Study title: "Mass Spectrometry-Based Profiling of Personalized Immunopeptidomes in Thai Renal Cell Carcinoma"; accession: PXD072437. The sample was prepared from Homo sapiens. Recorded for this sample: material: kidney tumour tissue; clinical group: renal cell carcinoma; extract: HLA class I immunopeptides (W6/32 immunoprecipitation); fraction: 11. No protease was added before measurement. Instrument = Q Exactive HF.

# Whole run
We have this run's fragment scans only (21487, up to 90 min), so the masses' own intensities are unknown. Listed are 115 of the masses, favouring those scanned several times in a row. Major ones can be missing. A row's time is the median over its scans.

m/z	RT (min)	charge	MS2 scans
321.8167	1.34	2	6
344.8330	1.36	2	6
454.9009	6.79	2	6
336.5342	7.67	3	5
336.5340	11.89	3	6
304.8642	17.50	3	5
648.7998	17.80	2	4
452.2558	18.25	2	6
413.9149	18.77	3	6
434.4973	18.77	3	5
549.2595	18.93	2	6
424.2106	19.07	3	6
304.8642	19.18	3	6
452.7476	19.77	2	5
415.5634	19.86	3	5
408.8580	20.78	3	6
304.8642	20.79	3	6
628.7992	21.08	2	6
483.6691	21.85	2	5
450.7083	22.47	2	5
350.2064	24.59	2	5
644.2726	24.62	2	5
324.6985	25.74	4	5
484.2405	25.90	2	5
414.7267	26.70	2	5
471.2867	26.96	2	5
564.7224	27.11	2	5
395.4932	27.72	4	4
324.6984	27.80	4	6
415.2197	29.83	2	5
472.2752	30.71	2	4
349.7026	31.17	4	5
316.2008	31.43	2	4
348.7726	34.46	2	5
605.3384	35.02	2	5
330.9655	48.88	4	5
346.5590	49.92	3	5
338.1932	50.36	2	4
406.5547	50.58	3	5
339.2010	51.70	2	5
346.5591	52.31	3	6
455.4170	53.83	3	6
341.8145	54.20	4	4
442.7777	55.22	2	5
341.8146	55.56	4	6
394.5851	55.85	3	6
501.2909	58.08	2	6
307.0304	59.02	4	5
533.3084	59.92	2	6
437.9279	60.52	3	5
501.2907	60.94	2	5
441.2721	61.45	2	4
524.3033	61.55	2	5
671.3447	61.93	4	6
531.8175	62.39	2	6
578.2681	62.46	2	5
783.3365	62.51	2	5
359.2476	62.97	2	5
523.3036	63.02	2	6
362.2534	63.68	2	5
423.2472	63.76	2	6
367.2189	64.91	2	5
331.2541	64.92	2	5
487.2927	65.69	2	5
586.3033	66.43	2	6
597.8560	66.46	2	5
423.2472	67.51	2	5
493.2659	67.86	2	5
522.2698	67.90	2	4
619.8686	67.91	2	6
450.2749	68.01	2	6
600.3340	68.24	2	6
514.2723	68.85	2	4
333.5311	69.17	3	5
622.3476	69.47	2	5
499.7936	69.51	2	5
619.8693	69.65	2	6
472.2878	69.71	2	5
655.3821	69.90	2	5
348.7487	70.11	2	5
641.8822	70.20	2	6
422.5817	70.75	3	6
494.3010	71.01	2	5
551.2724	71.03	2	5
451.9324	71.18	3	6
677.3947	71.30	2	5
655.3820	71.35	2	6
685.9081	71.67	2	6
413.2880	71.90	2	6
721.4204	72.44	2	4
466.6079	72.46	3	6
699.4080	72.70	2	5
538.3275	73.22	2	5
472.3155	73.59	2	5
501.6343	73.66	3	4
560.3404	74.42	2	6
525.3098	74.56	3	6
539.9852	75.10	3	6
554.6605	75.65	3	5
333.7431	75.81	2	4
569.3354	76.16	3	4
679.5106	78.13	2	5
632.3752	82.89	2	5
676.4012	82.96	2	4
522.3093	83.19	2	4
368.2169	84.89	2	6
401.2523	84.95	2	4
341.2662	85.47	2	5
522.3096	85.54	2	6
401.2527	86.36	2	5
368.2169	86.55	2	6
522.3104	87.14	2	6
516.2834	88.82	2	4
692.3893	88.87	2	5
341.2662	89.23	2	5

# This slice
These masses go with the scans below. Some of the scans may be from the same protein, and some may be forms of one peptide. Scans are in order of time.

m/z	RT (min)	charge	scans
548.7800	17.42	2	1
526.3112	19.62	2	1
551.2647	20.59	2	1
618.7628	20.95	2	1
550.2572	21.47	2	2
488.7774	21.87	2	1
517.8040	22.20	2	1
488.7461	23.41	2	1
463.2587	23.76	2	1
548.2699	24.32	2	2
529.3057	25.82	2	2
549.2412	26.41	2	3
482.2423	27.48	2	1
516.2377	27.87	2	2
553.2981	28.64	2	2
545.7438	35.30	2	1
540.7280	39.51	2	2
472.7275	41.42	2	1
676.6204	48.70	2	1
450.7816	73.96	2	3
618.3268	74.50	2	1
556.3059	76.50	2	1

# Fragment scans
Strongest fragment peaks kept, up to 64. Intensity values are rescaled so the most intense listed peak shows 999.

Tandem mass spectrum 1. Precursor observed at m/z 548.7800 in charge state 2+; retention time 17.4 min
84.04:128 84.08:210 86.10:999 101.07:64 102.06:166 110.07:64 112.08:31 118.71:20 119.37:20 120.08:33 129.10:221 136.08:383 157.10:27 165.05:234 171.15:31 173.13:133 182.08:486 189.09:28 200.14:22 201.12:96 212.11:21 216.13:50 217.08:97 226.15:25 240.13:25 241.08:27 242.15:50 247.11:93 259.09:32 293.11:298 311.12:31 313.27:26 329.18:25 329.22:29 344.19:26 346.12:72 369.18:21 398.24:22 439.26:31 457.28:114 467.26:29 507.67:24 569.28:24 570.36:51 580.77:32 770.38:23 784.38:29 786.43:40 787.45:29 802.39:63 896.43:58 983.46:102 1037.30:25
Peptide: ISKQLSEEY - 0.99
Marked peaks: 182.08: y1; 311.12: y2; 896.43: y7; 983.46: y8; 201.12: b2; 329.22: b3; 457.28: b4; 570.36: b5; 786.43: b7; 293.11: y2-H2O; 439.26: b4-H2O; 173.13: a2; 189.09: int. SE-CO; 216.13: int. SK; 217.08: int. SE; 241.08: int. EE-H2O; 242.15: int. QL; 259.09: int. EE; 329.18: int. QLS; 344.19: int. SKQ; 346.12: int. SEE; 84.04: imm E-H2O; 84.08: imm K-NH3; 86.10: imm L/I; 101.07: imm Q; 102.06: imm E; 136.08: imm Y; 787.45: b7 M+1

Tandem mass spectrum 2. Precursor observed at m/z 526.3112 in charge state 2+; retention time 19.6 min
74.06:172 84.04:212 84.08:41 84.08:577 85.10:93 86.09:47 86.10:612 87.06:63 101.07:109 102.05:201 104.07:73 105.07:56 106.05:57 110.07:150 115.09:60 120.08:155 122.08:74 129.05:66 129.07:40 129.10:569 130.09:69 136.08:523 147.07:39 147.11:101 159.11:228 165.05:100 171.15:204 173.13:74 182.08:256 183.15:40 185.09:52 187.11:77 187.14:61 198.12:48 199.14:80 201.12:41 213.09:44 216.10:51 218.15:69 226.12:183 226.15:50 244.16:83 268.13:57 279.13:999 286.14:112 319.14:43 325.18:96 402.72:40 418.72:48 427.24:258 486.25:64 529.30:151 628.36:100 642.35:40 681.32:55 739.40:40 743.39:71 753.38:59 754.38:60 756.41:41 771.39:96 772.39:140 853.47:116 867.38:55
Peptide: VVPQVPTSPK - 0.90
Marked peaks: 147.11: y1; 244.16: y2; 529.30: y5; 628.36: y6; 756.41: y7; 853.47: y8; 427.24: y8++; 199.14: b2; 129.10: y1-H2O; 130.09: y1-NH3; 226.15: y2-H2O; 739.40: y7-NH3; 418.72: y8-NH3++; 171.15: a2; 74.06: imm T; 84.04: imm Q-NH3; 84.08: imm K-NH3; 101.07: imm Q

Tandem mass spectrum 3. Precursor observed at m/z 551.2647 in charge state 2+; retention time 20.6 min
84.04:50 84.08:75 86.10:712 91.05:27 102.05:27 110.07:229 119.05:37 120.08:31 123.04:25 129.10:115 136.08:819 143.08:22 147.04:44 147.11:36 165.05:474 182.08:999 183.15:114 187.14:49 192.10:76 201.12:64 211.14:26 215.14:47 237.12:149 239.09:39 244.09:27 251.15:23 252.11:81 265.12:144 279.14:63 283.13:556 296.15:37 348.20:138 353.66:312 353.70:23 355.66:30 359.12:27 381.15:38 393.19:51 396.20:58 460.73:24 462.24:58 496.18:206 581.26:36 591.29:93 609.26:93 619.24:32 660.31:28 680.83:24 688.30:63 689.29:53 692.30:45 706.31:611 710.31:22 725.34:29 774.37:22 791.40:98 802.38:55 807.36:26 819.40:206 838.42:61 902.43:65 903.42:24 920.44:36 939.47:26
Peptide: PIHNEDITY - 0.99
Marked peaks: 182.08: y1; 283.13: y2; 211.14: b2; 348.20: b3; 462.24: b4; 591.29: b5; 296.15: b5++; 706.31: b6; 353.66: b6++; 819.40: b7; 920.44: b8; 460.73: b8++; 265.12: y2-H2O; 688.30: b6-H2O; 802.38: b7-NH3; 902.43: b8-H2O; 903.42: b8-NH3; 183.15: a2; 791.40: a7; 187.14: int. IT-CO; 215.14: int. IT; 244.09: int. NE; 251.15: int. IH; 252.11: int. HN; 359.12: int. NED; 381.15: int. HNE; 496.18: int. HNED; 84.04: imm E-H2O; 86.10: imm L/I; 102.05: imm E; 110.07: imm H; 136.08: imm Y; 689.29: b6-H2O M+1

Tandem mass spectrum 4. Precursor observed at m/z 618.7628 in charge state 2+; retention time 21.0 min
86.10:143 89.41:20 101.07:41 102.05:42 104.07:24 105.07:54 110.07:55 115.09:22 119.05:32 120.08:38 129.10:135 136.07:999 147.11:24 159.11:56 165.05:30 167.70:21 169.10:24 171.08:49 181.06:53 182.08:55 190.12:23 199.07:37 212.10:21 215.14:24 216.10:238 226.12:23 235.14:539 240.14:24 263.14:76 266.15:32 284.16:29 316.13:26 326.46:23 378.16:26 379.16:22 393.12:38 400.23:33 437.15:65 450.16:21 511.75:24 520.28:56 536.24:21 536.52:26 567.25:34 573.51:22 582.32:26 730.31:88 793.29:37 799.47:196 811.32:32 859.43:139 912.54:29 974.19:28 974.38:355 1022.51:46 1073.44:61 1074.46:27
Peptide: YVDEYRNDY - 0.90
Marked peaks: 182.08: y1; 567.25: y4; 730.31: y5; 974.38: y7; 1073.44: y8; 263.14: b2; 378.16: b3; 235.14: a2; 102.05: imm E; 136.07: imm Y; 1074.46: y8 M+1

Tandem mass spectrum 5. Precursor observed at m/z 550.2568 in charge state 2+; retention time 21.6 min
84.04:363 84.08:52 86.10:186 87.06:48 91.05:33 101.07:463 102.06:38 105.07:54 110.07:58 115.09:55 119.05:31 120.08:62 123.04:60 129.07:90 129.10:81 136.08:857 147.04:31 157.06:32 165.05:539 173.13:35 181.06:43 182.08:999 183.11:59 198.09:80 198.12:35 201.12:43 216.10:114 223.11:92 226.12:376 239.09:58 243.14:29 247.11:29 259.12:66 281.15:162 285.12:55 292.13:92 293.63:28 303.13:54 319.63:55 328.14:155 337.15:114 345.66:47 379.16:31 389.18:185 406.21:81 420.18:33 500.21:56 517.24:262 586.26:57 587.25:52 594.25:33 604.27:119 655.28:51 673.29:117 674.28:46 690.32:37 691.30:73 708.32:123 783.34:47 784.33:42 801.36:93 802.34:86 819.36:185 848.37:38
Peptide: PQYQSSQVY - 0.98
Marked peaks: 182.08: y1; 281.15: y2; 226.12: b2; 389.18: b3; 517.24: b4; 604.27: b5; 691.30: b6; 819.36: b7; 500.21: b4-NH3; 586.26: b5-H2O; 587.25: b5-NH3; 673.29: b6-H2O; 198.12: a2; 198.09: int. QS-H2O; 216.10: int. QS; 285.12: int. QSS-H2O; 292.13: int. QY; 303.13: int. QSS; 379.16: int. YQS; 420.18: int. QYQ; 84.04: imm Q-NH3; 101.07: imm Q; 136.08: imm Y; 674.28: b6-H2O M+1

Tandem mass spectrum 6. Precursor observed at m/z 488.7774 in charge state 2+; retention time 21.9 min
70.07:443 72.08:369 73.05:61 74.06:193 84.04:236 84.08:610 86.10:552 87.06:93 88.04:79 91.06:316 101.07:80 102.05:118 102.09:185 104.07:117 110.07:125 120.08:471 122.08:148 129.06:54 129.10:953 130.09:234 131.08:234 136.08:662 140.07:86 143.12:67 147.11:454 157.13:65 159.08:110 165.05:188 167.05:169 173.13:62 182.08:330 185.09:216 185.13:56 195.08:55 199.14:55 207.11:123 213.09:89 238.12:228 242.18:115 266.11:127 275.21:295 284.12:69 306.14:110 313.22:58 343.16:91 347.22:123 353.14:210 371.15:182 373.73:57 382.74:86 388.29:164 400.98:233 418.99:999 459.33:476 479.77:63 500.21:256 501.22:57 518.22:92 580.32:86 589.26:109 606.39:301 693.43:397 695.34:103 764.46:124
Peptide: (pyro)-QTASFALKK - 0.99
Marked peaks: 147.11: y1; 275.21: y2; 388.29: y3; 459.33: y4; 606.39: y5; 693.43: y6; 347.22: y6++; 764.46: y7; 382.74: y7++; 213.09: b2; 284.12: b3; 371.15: b4; 518.22: b5; 589.26: b6; 129.10: y1-H2O; 130.09: y1-NH3; 373.73: y7-H2O++; 195.08: b2-H2O; 266.11: b3-H2O; 353.14: b4-H2O; 500.21: b5-H2O; 84.04: a1; 185.09: a2; 343.16: a4; 479.77: parent-H2O++; 306.14: int. ASF; 313.22: int. ALK; 74.06: imm T; 84.08: imm K-NH3; 86.10: imm L/I; 101.07: imm Q; 120.08: imm F; 501.22: b5-H2O M+1

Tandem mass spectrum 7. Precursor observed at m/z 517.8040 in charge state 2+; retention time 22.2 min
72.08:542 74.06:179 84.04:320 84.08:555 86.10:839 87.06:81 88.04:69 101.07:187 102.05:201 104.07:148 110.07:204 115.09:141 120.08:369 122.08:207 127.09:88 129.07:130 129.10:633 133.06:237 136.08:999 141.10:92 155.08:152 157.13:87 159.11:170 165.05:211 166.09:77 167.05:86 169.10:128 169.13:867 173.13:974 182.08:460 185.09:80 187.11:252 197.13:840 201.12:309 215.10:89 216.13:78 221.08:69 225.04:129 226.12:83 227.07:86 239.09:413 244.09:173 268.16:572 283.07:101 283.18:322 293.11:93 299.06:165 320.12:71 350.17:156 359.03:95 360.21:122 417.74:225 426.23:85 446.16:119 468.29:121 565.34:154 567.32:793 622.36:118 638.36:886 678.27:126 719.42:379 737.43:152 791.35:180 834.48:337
Peptide: SIPVAPTPPR - 0.99
Marked peaks: 567.32: y5; 638.36: y6; 737.43: y7; 834.48: y8; 417.74: y8++; 201.12: b2; 719.42: y7-H2O; 360.21: y7-H2O++; 173.13: a2; 268.16: int. PVA; 72.08: imm V; 74.06: imm T; 86.10: imm L/I

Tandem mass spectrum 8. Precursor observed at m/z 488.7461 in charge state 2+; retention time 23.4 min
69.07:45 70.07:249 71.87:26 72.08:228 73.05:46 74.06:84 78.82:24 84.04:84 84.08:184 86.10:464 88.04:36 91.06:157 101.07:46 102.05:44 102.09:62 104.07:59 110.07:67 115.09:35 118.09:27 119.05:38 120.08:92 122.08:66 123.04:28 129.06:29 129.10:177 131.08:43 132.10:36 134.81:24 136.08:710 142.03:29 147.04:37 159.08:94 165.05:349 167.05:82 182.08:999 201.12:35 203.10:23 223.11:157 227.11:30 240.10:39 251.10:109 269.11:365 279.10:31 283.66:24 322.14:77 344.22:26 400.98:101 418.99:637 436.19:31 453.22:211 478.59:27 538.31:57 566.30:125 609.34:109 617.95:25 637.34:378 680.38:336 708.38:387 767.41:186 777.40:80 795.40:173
Peptide: (pyro)-QQGRIAASY - 0.99
Marked peaks: 182.08: y1; 269.11: y2; 240.10: b2; 453.22: b4; 227.11: b4++; 566.30: b5; 283.66: b5++; 637.34: b6; 708.38: b7; 795.40: b8; 251.10: y2-H2O; 322.14: y3-H2O; 436.19: b4-NH3; 777.40: b8-H2O; 84.04: a1; 538.31: a5; 609.34: a6; 680.38: a7; 767.41: a8; 131.08: int. AS-CO; 159.08: int. AS; 86.10: imm L/I; 101.07: imm Q; 136.08: imm Y

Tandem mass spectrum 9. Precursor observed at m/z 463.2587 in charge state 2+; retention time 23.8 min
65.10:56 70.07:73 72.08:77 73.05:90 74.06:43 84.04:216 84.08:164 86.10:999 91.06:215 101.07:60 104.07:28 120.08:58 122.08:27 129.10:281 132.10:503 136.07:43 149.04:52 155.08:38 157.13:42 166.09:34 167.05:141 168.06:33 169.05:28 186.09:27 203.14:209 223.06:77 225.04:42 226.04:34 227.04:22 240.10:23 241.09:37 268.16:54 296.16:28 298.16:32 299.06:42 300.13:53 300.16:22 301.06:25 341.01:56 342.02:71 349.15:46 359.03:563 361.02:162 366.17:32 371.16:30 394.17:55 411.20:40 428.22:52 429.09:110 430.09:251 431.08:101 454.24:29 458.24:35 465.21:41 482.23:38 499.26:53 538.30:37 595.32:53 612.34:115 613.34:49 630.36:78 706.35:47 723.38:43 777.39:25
Peptide: (pyro)-QAIKNGQAL - 0.99
Marked peaks: 132.10: y1; 203.14: y2; 630.36: y6; 296.16: b3; 538.30: b5; 595.32: b6; 298.16: b6++; 723.38: b7; 706.35: b7-NH3; 84.04: a1; 155.08: a2; 268.16: a3; 300.13: int. NGQ; 300.16: int. KNG; 371.16: int. NGQA; 428.22: int. KNGQ; 84.08: imm K-NH3; 86.10: imm L/I; 101.07: imm Q

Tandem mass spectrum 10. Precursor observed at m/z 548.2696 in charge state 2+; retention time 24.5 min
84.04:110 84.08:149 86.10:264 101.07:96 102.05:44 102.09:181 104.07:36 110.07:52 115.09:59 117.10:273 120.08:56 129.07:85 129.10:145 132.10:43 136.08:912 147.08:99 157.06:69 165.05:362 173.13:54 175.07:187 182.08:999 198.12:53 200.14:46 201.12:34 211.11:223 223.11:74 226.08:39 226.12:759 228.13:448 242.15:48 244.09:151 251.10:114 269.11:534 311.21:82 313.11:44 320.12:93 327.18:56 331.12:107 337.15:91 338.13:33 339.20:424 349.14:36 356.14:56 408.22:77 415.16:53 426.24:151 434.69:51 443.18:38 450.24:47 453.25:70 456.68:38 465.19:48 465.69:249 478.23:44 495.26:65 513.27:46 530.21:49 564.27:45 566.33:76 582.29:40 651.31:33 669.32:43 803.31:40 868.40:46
Peptide: VQPQISSSSY - 0.99
Marked peaks: 182.08: y1; 269.11: y2; 356.14: y3; 443.18: y4; 530.21: y5; 868.40: y8; 228.13: b2; 453.25: b4; 566.33: b5; 251.10: y2-H2O; 338.13: y3-H2O; 211.11: b2-NH3; 200.14: a2; 147.08: int. SS-CO; 157.06: int. SS-H2O; 173.13: int. IS-CO; 175.07: int. SS; 198.12: int. QP-CO; 201.12: int. IS; 226.12: int. QP; 242.15: int. QI; 339.20: int. PQI; 349.14: int. SSSS; 426.24: int. PQIS; 513.27: int. PQISS; 84.04: imm Q-NH3; 86.10: imm L/I; 101.07: imm Q; 136.08: imm Y

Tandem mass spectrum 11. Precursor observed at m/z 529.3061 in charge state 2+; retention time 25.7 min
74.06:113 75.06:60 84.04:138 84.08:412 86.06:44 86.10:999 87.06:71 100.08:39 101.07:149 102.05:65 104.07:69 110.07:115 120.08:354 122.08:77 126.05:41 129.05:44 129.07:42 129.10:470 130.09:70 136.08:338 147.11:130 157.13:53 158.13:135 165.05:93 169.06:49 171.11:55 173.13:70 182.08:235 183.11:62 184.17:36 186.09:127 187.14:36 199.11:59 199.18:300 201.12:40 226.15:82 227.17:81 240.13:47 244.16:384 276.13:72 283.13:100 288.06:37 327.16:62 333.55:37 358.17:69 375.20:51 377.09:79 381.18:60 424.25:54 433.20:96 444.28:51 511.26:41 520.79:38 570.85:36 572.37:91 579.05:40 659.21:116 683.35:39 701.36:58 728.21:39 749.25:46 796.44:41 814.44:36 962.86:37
Peptide: (pyro)-QVFQKSLPK - 0.99
Marked peaks: 147.11: y1; 244.16: y2; 444.28: y4; 572.37: y5; 424.25: y7++; 358.17: b3; 701.36: b6; 814.44: b7; 129.10: y1-H2O; 130.09: y1-NH3; 226.15: y2-H2O; 683.35: b6-H2O; 796.44: b7-H2O; 84.04: a1; 183.11: a2; 520.79: parent-NH3++; 375.20: int. VFQ; 84.08: imm K-NH3; 86.10: imm L/I; 101.07: imm Q; 120.08: imm F

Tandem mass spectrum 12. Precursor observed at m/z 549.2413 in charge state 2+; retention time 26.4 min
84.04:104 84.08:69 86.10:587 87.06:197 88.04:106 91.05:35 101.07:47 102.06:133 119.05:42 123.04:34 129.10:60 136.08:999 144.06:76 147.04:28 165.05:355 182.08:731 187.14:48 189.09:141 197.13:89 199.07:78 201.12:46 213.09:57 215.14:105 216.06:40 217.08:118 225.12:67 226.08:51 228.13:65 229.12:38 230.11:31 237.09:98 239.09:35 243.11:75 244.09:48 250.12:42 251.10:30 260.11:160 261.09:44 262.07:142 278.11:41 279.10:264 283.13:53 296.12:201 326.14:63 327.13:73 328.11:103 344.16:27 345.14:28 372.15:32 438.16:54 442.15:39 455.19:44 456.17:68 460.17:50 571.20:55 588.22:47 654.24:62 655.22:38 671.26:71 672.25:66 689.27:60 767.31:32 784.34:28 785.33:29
Peptide: DTENQTLNY - 0.99
Marked peaks: 182.08: y1; 296.12: y2; 217.08: b2; 460.17: b4; 588.22: b5; 689.27: b6; 278.11: y2-H2O; 279.10: y2-NH3; 199.07: b2-H2O; 328.11: b3-H2O; 442.15: b4-H2O; 571.20: b5-NH3; 671.26: b6-H2O; 672.25: b6-NH3; 784.34: b7-H2O; 785.33: b7-NH3; 88.04: a1; 189.09: a2; 187.14: int. TL-CO; 197.13: int. TL-H2O; 215.14: int. TL; 226.08: int. EN-H2O; 228.13: int. LN; 230.11: int. QT; 243.11: int. NQ; 244.09: int. EN; 326.14: int. NQT-H2O; 327.13: int. TEN-H2O; 344.16: int. NQT; 345.14: int. TEN; 372.15: int. ENQ; 84.04: imm E-H2O; 86.10: imm L/I; 87.06: imm N; 101.07: imm Q; 102.06: imm E; 136.08: imm Y

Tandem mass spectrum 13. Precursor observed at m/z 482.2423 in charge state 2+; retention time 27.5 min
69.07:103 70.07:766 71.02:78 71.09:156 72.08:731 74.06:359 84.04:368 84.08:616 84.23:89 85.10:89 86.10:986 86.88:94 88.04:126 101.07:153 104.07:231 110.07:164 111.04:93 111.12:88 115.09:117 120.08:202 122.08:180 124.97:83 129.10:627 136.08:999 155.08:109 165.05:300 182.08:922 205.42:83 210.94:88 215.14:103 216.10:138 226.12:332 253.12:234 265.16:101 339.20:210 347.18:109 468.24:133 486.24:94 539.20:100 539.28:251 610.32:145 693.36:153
Peptide: PQIEAATAY - 0.99
Marked peaks: 182.08: y1; 253.12: y2; 226.12: b2; 339.20: b3; 468.24: b4; 539.28: b5; 610.32: b6; 693.36: b7-H2O; 70.07: imm P; 74.06: imm T; 84.04: imm E-H2O; 86.10: imm L/I; 101.07: imm Q; 136.08: imm Y

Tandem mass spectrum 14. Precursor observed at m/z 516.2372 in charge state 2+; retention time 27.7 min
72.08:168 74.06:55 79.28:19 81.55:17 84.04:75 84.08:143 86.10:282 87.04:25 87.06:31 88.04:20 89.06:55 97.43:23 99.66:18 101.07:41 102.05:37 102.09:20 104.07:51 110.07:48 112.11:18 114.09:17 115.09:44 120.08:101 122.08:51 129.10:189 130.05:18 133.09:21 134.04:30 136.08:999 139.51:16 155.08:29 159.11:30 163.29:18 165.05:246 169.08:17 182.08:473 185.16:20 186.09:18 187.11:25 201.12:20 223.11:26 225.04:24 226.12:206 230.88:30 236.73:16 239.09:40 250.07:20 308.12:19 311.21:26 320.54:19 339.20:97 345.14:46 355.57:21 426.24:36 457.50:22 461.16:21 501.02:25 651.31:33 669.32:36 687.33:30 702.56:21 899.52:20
Peptide: PQISSSSYY - 0.99
Marked peaks: 182.08: y1; 345.14: y2; 226.12: b2; 339.20: b3; 426.24: b4; 687.33: b7; 669.32: b7-H2O; 311.21: a3; 201.12: int. IS; 84.04: imm Q-NH3; 86.10: imm L/I; 101.07: imm Q; 136.08: imm Y

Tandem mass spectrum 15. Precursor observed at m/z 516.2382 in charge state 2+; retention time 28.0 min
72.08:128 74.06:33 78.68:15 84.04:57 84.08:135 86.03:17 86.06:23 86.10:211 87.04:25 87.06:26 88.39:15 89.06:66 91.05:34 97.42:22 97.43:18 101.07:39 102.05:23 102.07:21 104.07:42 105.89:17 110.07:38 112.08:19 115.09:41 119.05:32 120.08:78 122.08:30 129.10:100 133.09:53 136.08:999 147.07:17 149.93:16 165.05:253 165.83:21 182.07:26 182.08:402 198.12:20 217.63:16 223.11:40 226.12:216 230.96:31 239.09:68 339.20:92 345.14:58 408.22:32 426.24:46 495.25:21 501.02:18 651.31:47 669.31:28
Same precursor as scan 14 and at about the same time. The peaks in common include scan 14's b2, b3, b4, y1 and y2.
Peptide: PQISSSSYY - 0.99
Marked peaks: 182.08: y1; 345.14: y2; 226.12: b2; 339.20: b3; 426.24: b4; 408.22: b4-H2O; 495.25: b5-H2O; 669.31: b7-H2O; 198.12: a2; 84.04: imm Q-NH3; 86.10: imm L/I; 101.07: imm Q; 136.08: imm Y

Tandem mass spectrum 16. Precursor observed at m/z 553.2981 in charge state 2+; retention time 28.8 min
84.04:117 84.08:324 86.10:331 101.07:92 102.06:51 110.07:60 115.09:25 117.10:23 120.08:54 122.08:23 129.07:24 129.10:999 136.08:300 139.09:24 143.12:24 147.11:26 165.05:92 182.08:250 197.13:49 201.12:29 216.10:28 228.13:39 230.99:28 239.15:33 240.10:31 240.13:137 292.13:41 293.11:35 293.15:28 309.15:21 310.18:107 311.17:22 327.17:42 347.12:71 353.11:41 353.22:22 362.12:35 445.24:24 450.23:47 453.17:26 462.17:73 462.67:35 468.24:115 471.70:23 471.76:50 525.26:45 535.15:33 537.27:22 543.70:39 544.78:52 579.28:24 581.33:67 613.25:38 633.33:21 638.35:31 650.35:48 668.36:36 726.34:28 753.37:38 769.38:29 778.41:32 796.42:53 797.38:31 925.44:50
Peptide: (pyro)-QLKDLSQKY - 0.99
Marked peaks: 182.08: y1; 310.18: y2; 525.26: y4; 638.35: y5; 753.37: y6; 353.22: b3; 468.24: b4; 581.33: b5; 668.36: b6; 796.42: b7; 293.15: y2-NH3; 450.23: b4-H2O; 650.35: b6-H2O; 778.41: b7-H2O; 84.04: a1; 197.13: a2; 544.78: parent-NH3++; 84.08: imm K-NH3; 86.10: imm L/I; 101.07: imm Q; 136.08: imm Y; 311.17: y2 M+1

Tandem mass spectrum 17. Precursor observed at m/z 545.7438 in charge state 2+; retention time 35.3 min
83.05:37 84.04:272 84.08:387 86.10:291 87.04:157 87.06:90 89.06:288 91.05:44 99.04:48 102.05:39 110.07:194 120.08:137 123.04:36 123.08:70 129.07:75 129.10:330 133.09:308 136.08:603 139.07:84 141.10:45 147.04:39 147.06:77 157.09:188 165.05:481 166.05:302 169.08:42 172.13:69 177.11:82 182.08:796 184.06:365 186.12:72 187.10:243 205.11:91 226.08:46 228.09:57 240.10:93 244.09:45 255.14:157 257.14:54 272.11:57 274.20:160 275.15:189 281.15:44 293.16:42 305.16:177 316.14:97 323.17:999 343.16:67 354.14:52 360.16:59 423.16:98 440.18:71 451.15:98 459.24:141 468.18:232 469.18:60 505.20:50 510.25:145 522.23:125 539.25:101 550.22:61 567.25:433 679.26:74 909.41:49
Peptide: (pyro)-QQNNVENVY - 0.99
Marked peaks: 182.08: y1; 281.15: y2; 240.10: b2; 354.14: b3; 468.18: b4; 567.25: b5; 909.41: b8; 451.15: b4-NH3; 550.22: b5-NH3; 679.26: b6-NH3; 84.04: a1; 440.18: a4; 539.25: a5; 343.16: int. NVE; 87.06: imm N; 102.05: imm E; 136.08: imm Y

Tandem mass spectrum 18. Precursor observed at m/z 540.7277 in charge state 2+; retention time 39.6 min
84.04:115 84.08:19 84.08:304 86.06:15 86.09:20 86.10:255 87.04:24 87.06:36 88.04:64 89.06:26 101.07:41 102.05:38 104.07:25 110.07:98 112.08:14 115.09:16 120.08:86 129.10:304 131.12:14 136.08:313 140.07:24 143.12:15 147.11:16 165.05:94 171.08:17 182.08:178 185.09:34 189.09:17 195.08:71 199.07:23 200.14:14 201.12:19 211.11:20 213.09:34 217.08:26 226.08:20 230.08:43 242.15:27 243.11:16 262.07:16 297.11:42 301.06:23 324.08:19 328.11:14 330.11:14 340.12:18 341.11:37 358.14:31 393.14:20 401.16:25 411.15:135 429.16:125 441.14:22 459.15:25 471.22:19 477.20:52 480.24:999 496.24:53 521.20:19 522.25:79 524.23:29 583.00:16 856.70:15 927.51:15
Peptide: (pyro)-QTDTLQNDY - 0.99
Marked peaks: 182.08: y1; 297.11: y2; 411.15: y3; 213.09: b2; 328.11: b3; 429.16: b4; 393.14: y3-H2O; 521.20: y4-H2O; 195.08: b2-H2O; 524.23: b5-H2O; 84.04: a1; 185.09: a2; 401.16: a4; 358.14: int. QND; 471.22: int. LQND; 86.10: imm L/I; 87.06: imm N; 88.04: imm D; 101.07: imm Q; 136.08: imm Y

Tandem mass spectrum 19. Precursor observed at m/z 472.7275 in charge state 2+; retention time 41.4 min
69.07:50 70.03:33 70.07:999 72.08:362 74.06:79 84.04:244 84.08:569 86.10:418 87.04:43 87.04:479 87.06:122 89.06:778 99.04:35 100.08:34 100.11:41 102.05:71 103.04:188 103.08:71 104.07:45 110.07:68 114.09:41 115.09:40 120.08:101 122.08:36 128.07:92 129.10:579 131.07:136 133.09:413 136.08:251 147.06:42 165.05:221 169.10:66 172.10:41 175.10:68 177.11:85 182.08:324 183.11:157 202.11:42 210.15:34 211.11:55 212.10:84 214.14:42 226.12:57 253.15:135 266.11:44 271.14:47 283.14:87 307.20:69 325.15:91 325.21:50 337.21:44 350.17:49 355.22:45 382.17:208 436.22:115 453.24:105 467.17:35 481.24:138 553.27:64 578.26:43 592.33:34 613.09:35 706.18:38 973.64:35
Peptide: (pyro)-QVNGVNPAY - 0.99
Marked peaks: 182.08: y1; 350.17: y3; 211.11: b2; 325.15: b3; 382.17: b4; 481.24: b5; 578.26: b6-NH3; 84.04: a1; 183.11: a2; 453.24: a5; 271.14: int. VNG; 283.14: int. NPA; 70.07: imm P; 72.08: imm V; 87.06: imm N; 136.08: imm Y

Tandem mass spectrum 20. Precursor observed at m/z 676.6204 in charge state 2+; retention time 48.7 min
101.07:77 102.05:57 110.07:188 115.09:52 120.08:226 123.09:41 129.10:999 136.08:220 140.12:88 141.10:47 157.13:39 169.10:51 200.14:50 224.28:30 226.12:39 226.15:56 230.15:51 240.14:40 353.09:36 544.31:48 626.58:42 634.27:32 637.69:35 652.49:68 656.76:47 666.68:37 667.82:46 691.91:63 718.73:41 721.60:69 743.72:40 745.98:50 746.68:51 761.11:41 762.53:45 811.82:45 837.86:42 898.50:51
Peptide: unknown

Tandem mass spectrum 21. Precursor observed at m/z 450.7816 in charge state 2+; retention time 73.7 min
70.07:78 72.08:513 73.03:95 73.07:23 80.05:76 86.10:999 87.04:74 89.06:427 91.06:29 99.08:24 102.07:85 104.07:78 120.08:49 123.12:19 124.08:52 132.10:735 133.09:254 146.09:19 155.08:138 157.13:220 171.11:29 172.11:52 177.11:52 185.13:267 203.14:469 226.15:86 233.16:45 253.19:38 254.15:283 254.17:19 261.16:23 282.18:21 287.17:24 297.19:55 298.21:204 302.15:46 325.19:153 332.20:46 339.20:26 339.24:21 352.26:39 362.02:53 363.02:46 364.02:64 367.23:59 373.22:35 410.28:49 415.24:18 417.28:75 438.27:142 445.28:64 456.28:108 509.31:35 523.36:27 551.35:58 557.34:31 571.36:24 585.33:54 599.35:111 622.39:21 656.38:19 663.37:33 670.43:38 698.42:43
Peptide: LALFPGVAL - 0.99
Marked peaks: 132.10: y1; 203.14: y2; 456.28: y5; 185.13: b2; 298.21: b3; 445.28: b4; 599.35: b6; 698.42: b7; 157.13: a2; 417.28: a4; 571.36: a6; 670.43: a7; 155.08: int. PG; 171.11: int. VA; 233.16: int. LF-CO; 254.15: int. PGV; 261.16: int. LF; 302.15: int. FPG; 325.19: int. PGVA; 332.20: int. ALF; 415.24: int. LFPG; 70.07: imm P; 72.08: imm V; 86.10: imm L/I; 120.08: imm F

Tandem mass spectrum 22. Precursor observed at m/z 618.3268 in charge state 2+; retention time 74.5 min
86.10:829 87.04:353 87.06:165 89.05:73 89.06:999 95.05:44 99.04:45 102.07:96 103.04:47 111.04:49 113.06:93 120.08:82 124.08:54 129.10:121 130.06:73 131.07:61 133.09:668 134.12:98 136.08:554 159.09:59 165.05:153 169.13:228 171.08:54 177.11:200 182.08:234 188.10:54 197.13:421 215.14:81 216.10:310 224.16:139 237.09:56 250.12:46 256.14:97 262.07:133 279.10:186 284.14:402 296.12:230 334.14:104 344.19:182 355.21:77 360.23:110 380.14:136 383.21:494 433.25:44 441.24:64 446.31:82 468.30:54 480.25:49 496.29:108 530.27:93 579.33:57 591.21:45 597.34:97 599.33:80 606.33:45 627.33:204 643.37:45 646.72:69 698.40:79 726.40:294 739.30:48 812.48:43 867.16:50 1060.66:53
Peptide: PVFPWVITNY - 0.75 / PVFPWVLTNY - 0.20
Leucine and isoleucine cannot be told apart here.
Marked peaks for the first candidate: 182.08: y1; 296.12: y2; 197.13: b2; 344.19: b3; 441.24: b4; 627.33: b5; 726.40: b6; 279.10: y2-NH3; 380.14: y3-NH3; 169.13: a2; 599.33: a5; 698.40: a6; 383.21: int. PWV; 496.29: int. PWVI; 530.27: int. VFPW; 597.34: int. PWVIT; 86.10: imm L/I; 87.06: imm N; 120.08: imm F; 136.08: imm Y; 159.09: imm W

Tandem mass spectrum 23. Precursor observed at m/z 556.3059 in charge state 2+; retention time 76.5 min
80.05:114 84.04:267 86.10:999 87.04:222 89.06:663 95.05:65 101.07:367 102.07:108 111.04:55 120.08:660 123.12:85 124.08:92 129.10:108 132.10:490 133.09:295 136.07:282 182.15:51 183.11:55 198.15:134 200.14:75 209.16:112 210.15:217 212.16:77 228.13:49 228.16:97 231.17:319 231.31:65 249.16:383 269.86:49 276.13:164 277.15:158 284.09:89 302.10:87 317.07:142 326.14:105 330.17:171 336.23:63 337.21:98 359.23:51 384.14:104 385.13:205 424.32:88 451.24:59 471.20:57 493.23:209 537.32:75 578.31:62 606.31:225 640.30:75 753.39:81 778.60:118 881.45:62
Peptide: YITDLFQVL - 0.95
Marked peaks: 132.10: y1; 231.17: y2; 359.23: y3; 277.15: b2; 493.23: b4; 606.31: b5; 753.39: b6; 881.45: b7; 249.16: a2; 578.31: a5; 200.14: int. QV-CO; 228.13: int. QV; 276.13: int. FQ; 330.17: int. ITD; 84.04: imm Q-NH3; 86.10: imm L/I; 101.07: imm Q; 120.08: imm F; 136.07: imm Y

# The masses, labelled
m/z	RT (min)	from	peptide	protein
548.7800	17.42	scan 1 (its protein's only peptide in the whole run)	ISKQLSEEY	SUPT7L (rests on one peptide)
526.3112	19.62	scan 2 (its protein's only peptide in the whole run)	VVPQVPTSPK	RAPH1 (rests on one peptide)
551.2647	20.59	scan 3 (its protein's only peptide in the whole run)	PIHNEDITY	TFG (rests on one peptide)
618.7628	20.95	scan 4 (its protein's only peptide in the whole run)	YVDEYRNDY	CLK4 (rests on one peptide)
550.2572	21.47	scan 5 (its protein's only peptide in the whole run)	PQYQSSQVY	FNDC3A (rests on one peptide)
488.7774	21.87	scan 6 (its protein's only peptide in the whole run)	(pyro)-QTASFALKK	GTPBP1 (rests on one peptide)
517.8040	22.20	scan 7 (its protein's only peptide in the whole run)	SIPVAPTPPR	IRF5 (rests on one peptide)
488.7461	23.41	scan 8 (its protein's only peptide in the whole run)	(pyro)-QQGRIAASY	DMXL2 (rests on one peptide)
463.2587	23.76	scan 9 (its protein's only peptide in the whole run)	(pyro)-QAIKNGQAL	MACF1 (rests on one peptide)
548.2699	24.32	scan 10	VQPQISSSSY	NR1H4
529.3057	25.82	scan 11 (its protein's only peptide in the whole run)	(pyro)-QVFQKSLPK	LPIN2 (rests on one peptide)
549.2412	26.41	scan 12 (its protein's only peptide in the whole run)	DTENQTLNY	KIAA1217 (rests on one peptide)
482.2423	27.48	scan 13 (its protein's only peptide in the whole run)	PQIEAATAY	STAB1 (rests on one peptide)
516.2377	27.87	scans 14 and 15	PQISSSSYY	NR1H4
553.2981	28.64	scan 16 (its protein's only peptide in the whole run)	(pyro)-QLKDLSQKY	UACA (rests on one peptide)
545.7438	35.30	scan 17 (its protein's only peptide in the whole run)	(pyro)-QQNNVENVY	CUL3 (rests on one peptide)
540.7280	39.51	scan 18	(pyro)-QTDTLQNDY	ETS1
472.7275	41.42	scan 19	(pyro)-QVNGVNPAY	ETS1
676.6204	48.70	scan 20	unassigned	-
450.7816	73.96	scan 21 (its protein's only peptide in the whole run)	LALFPGVAL	PDIA3 (rests on one peptide)
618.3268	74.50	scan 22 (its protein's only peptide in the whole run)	PVFPWVITNY (I or L uncertain)	LRBA (or a close relative) (rests on one peptide)
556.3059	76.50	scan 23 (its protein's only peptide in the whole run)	YITDLFQVL	ARMC10 (rests on one peptide)

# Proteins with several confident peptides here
- Scans 10, 14 and 15: 2 peptides of Bile acid receptor (NR1H4, Q96RI1). These scans cover residues 67-77 of its 486 residues.
- Scans 18 and 19: 2 peptides of Protein C-ets-1 (ETS1, P14921). These scans cover residues 141-149 and 215-223 of its 441 residues.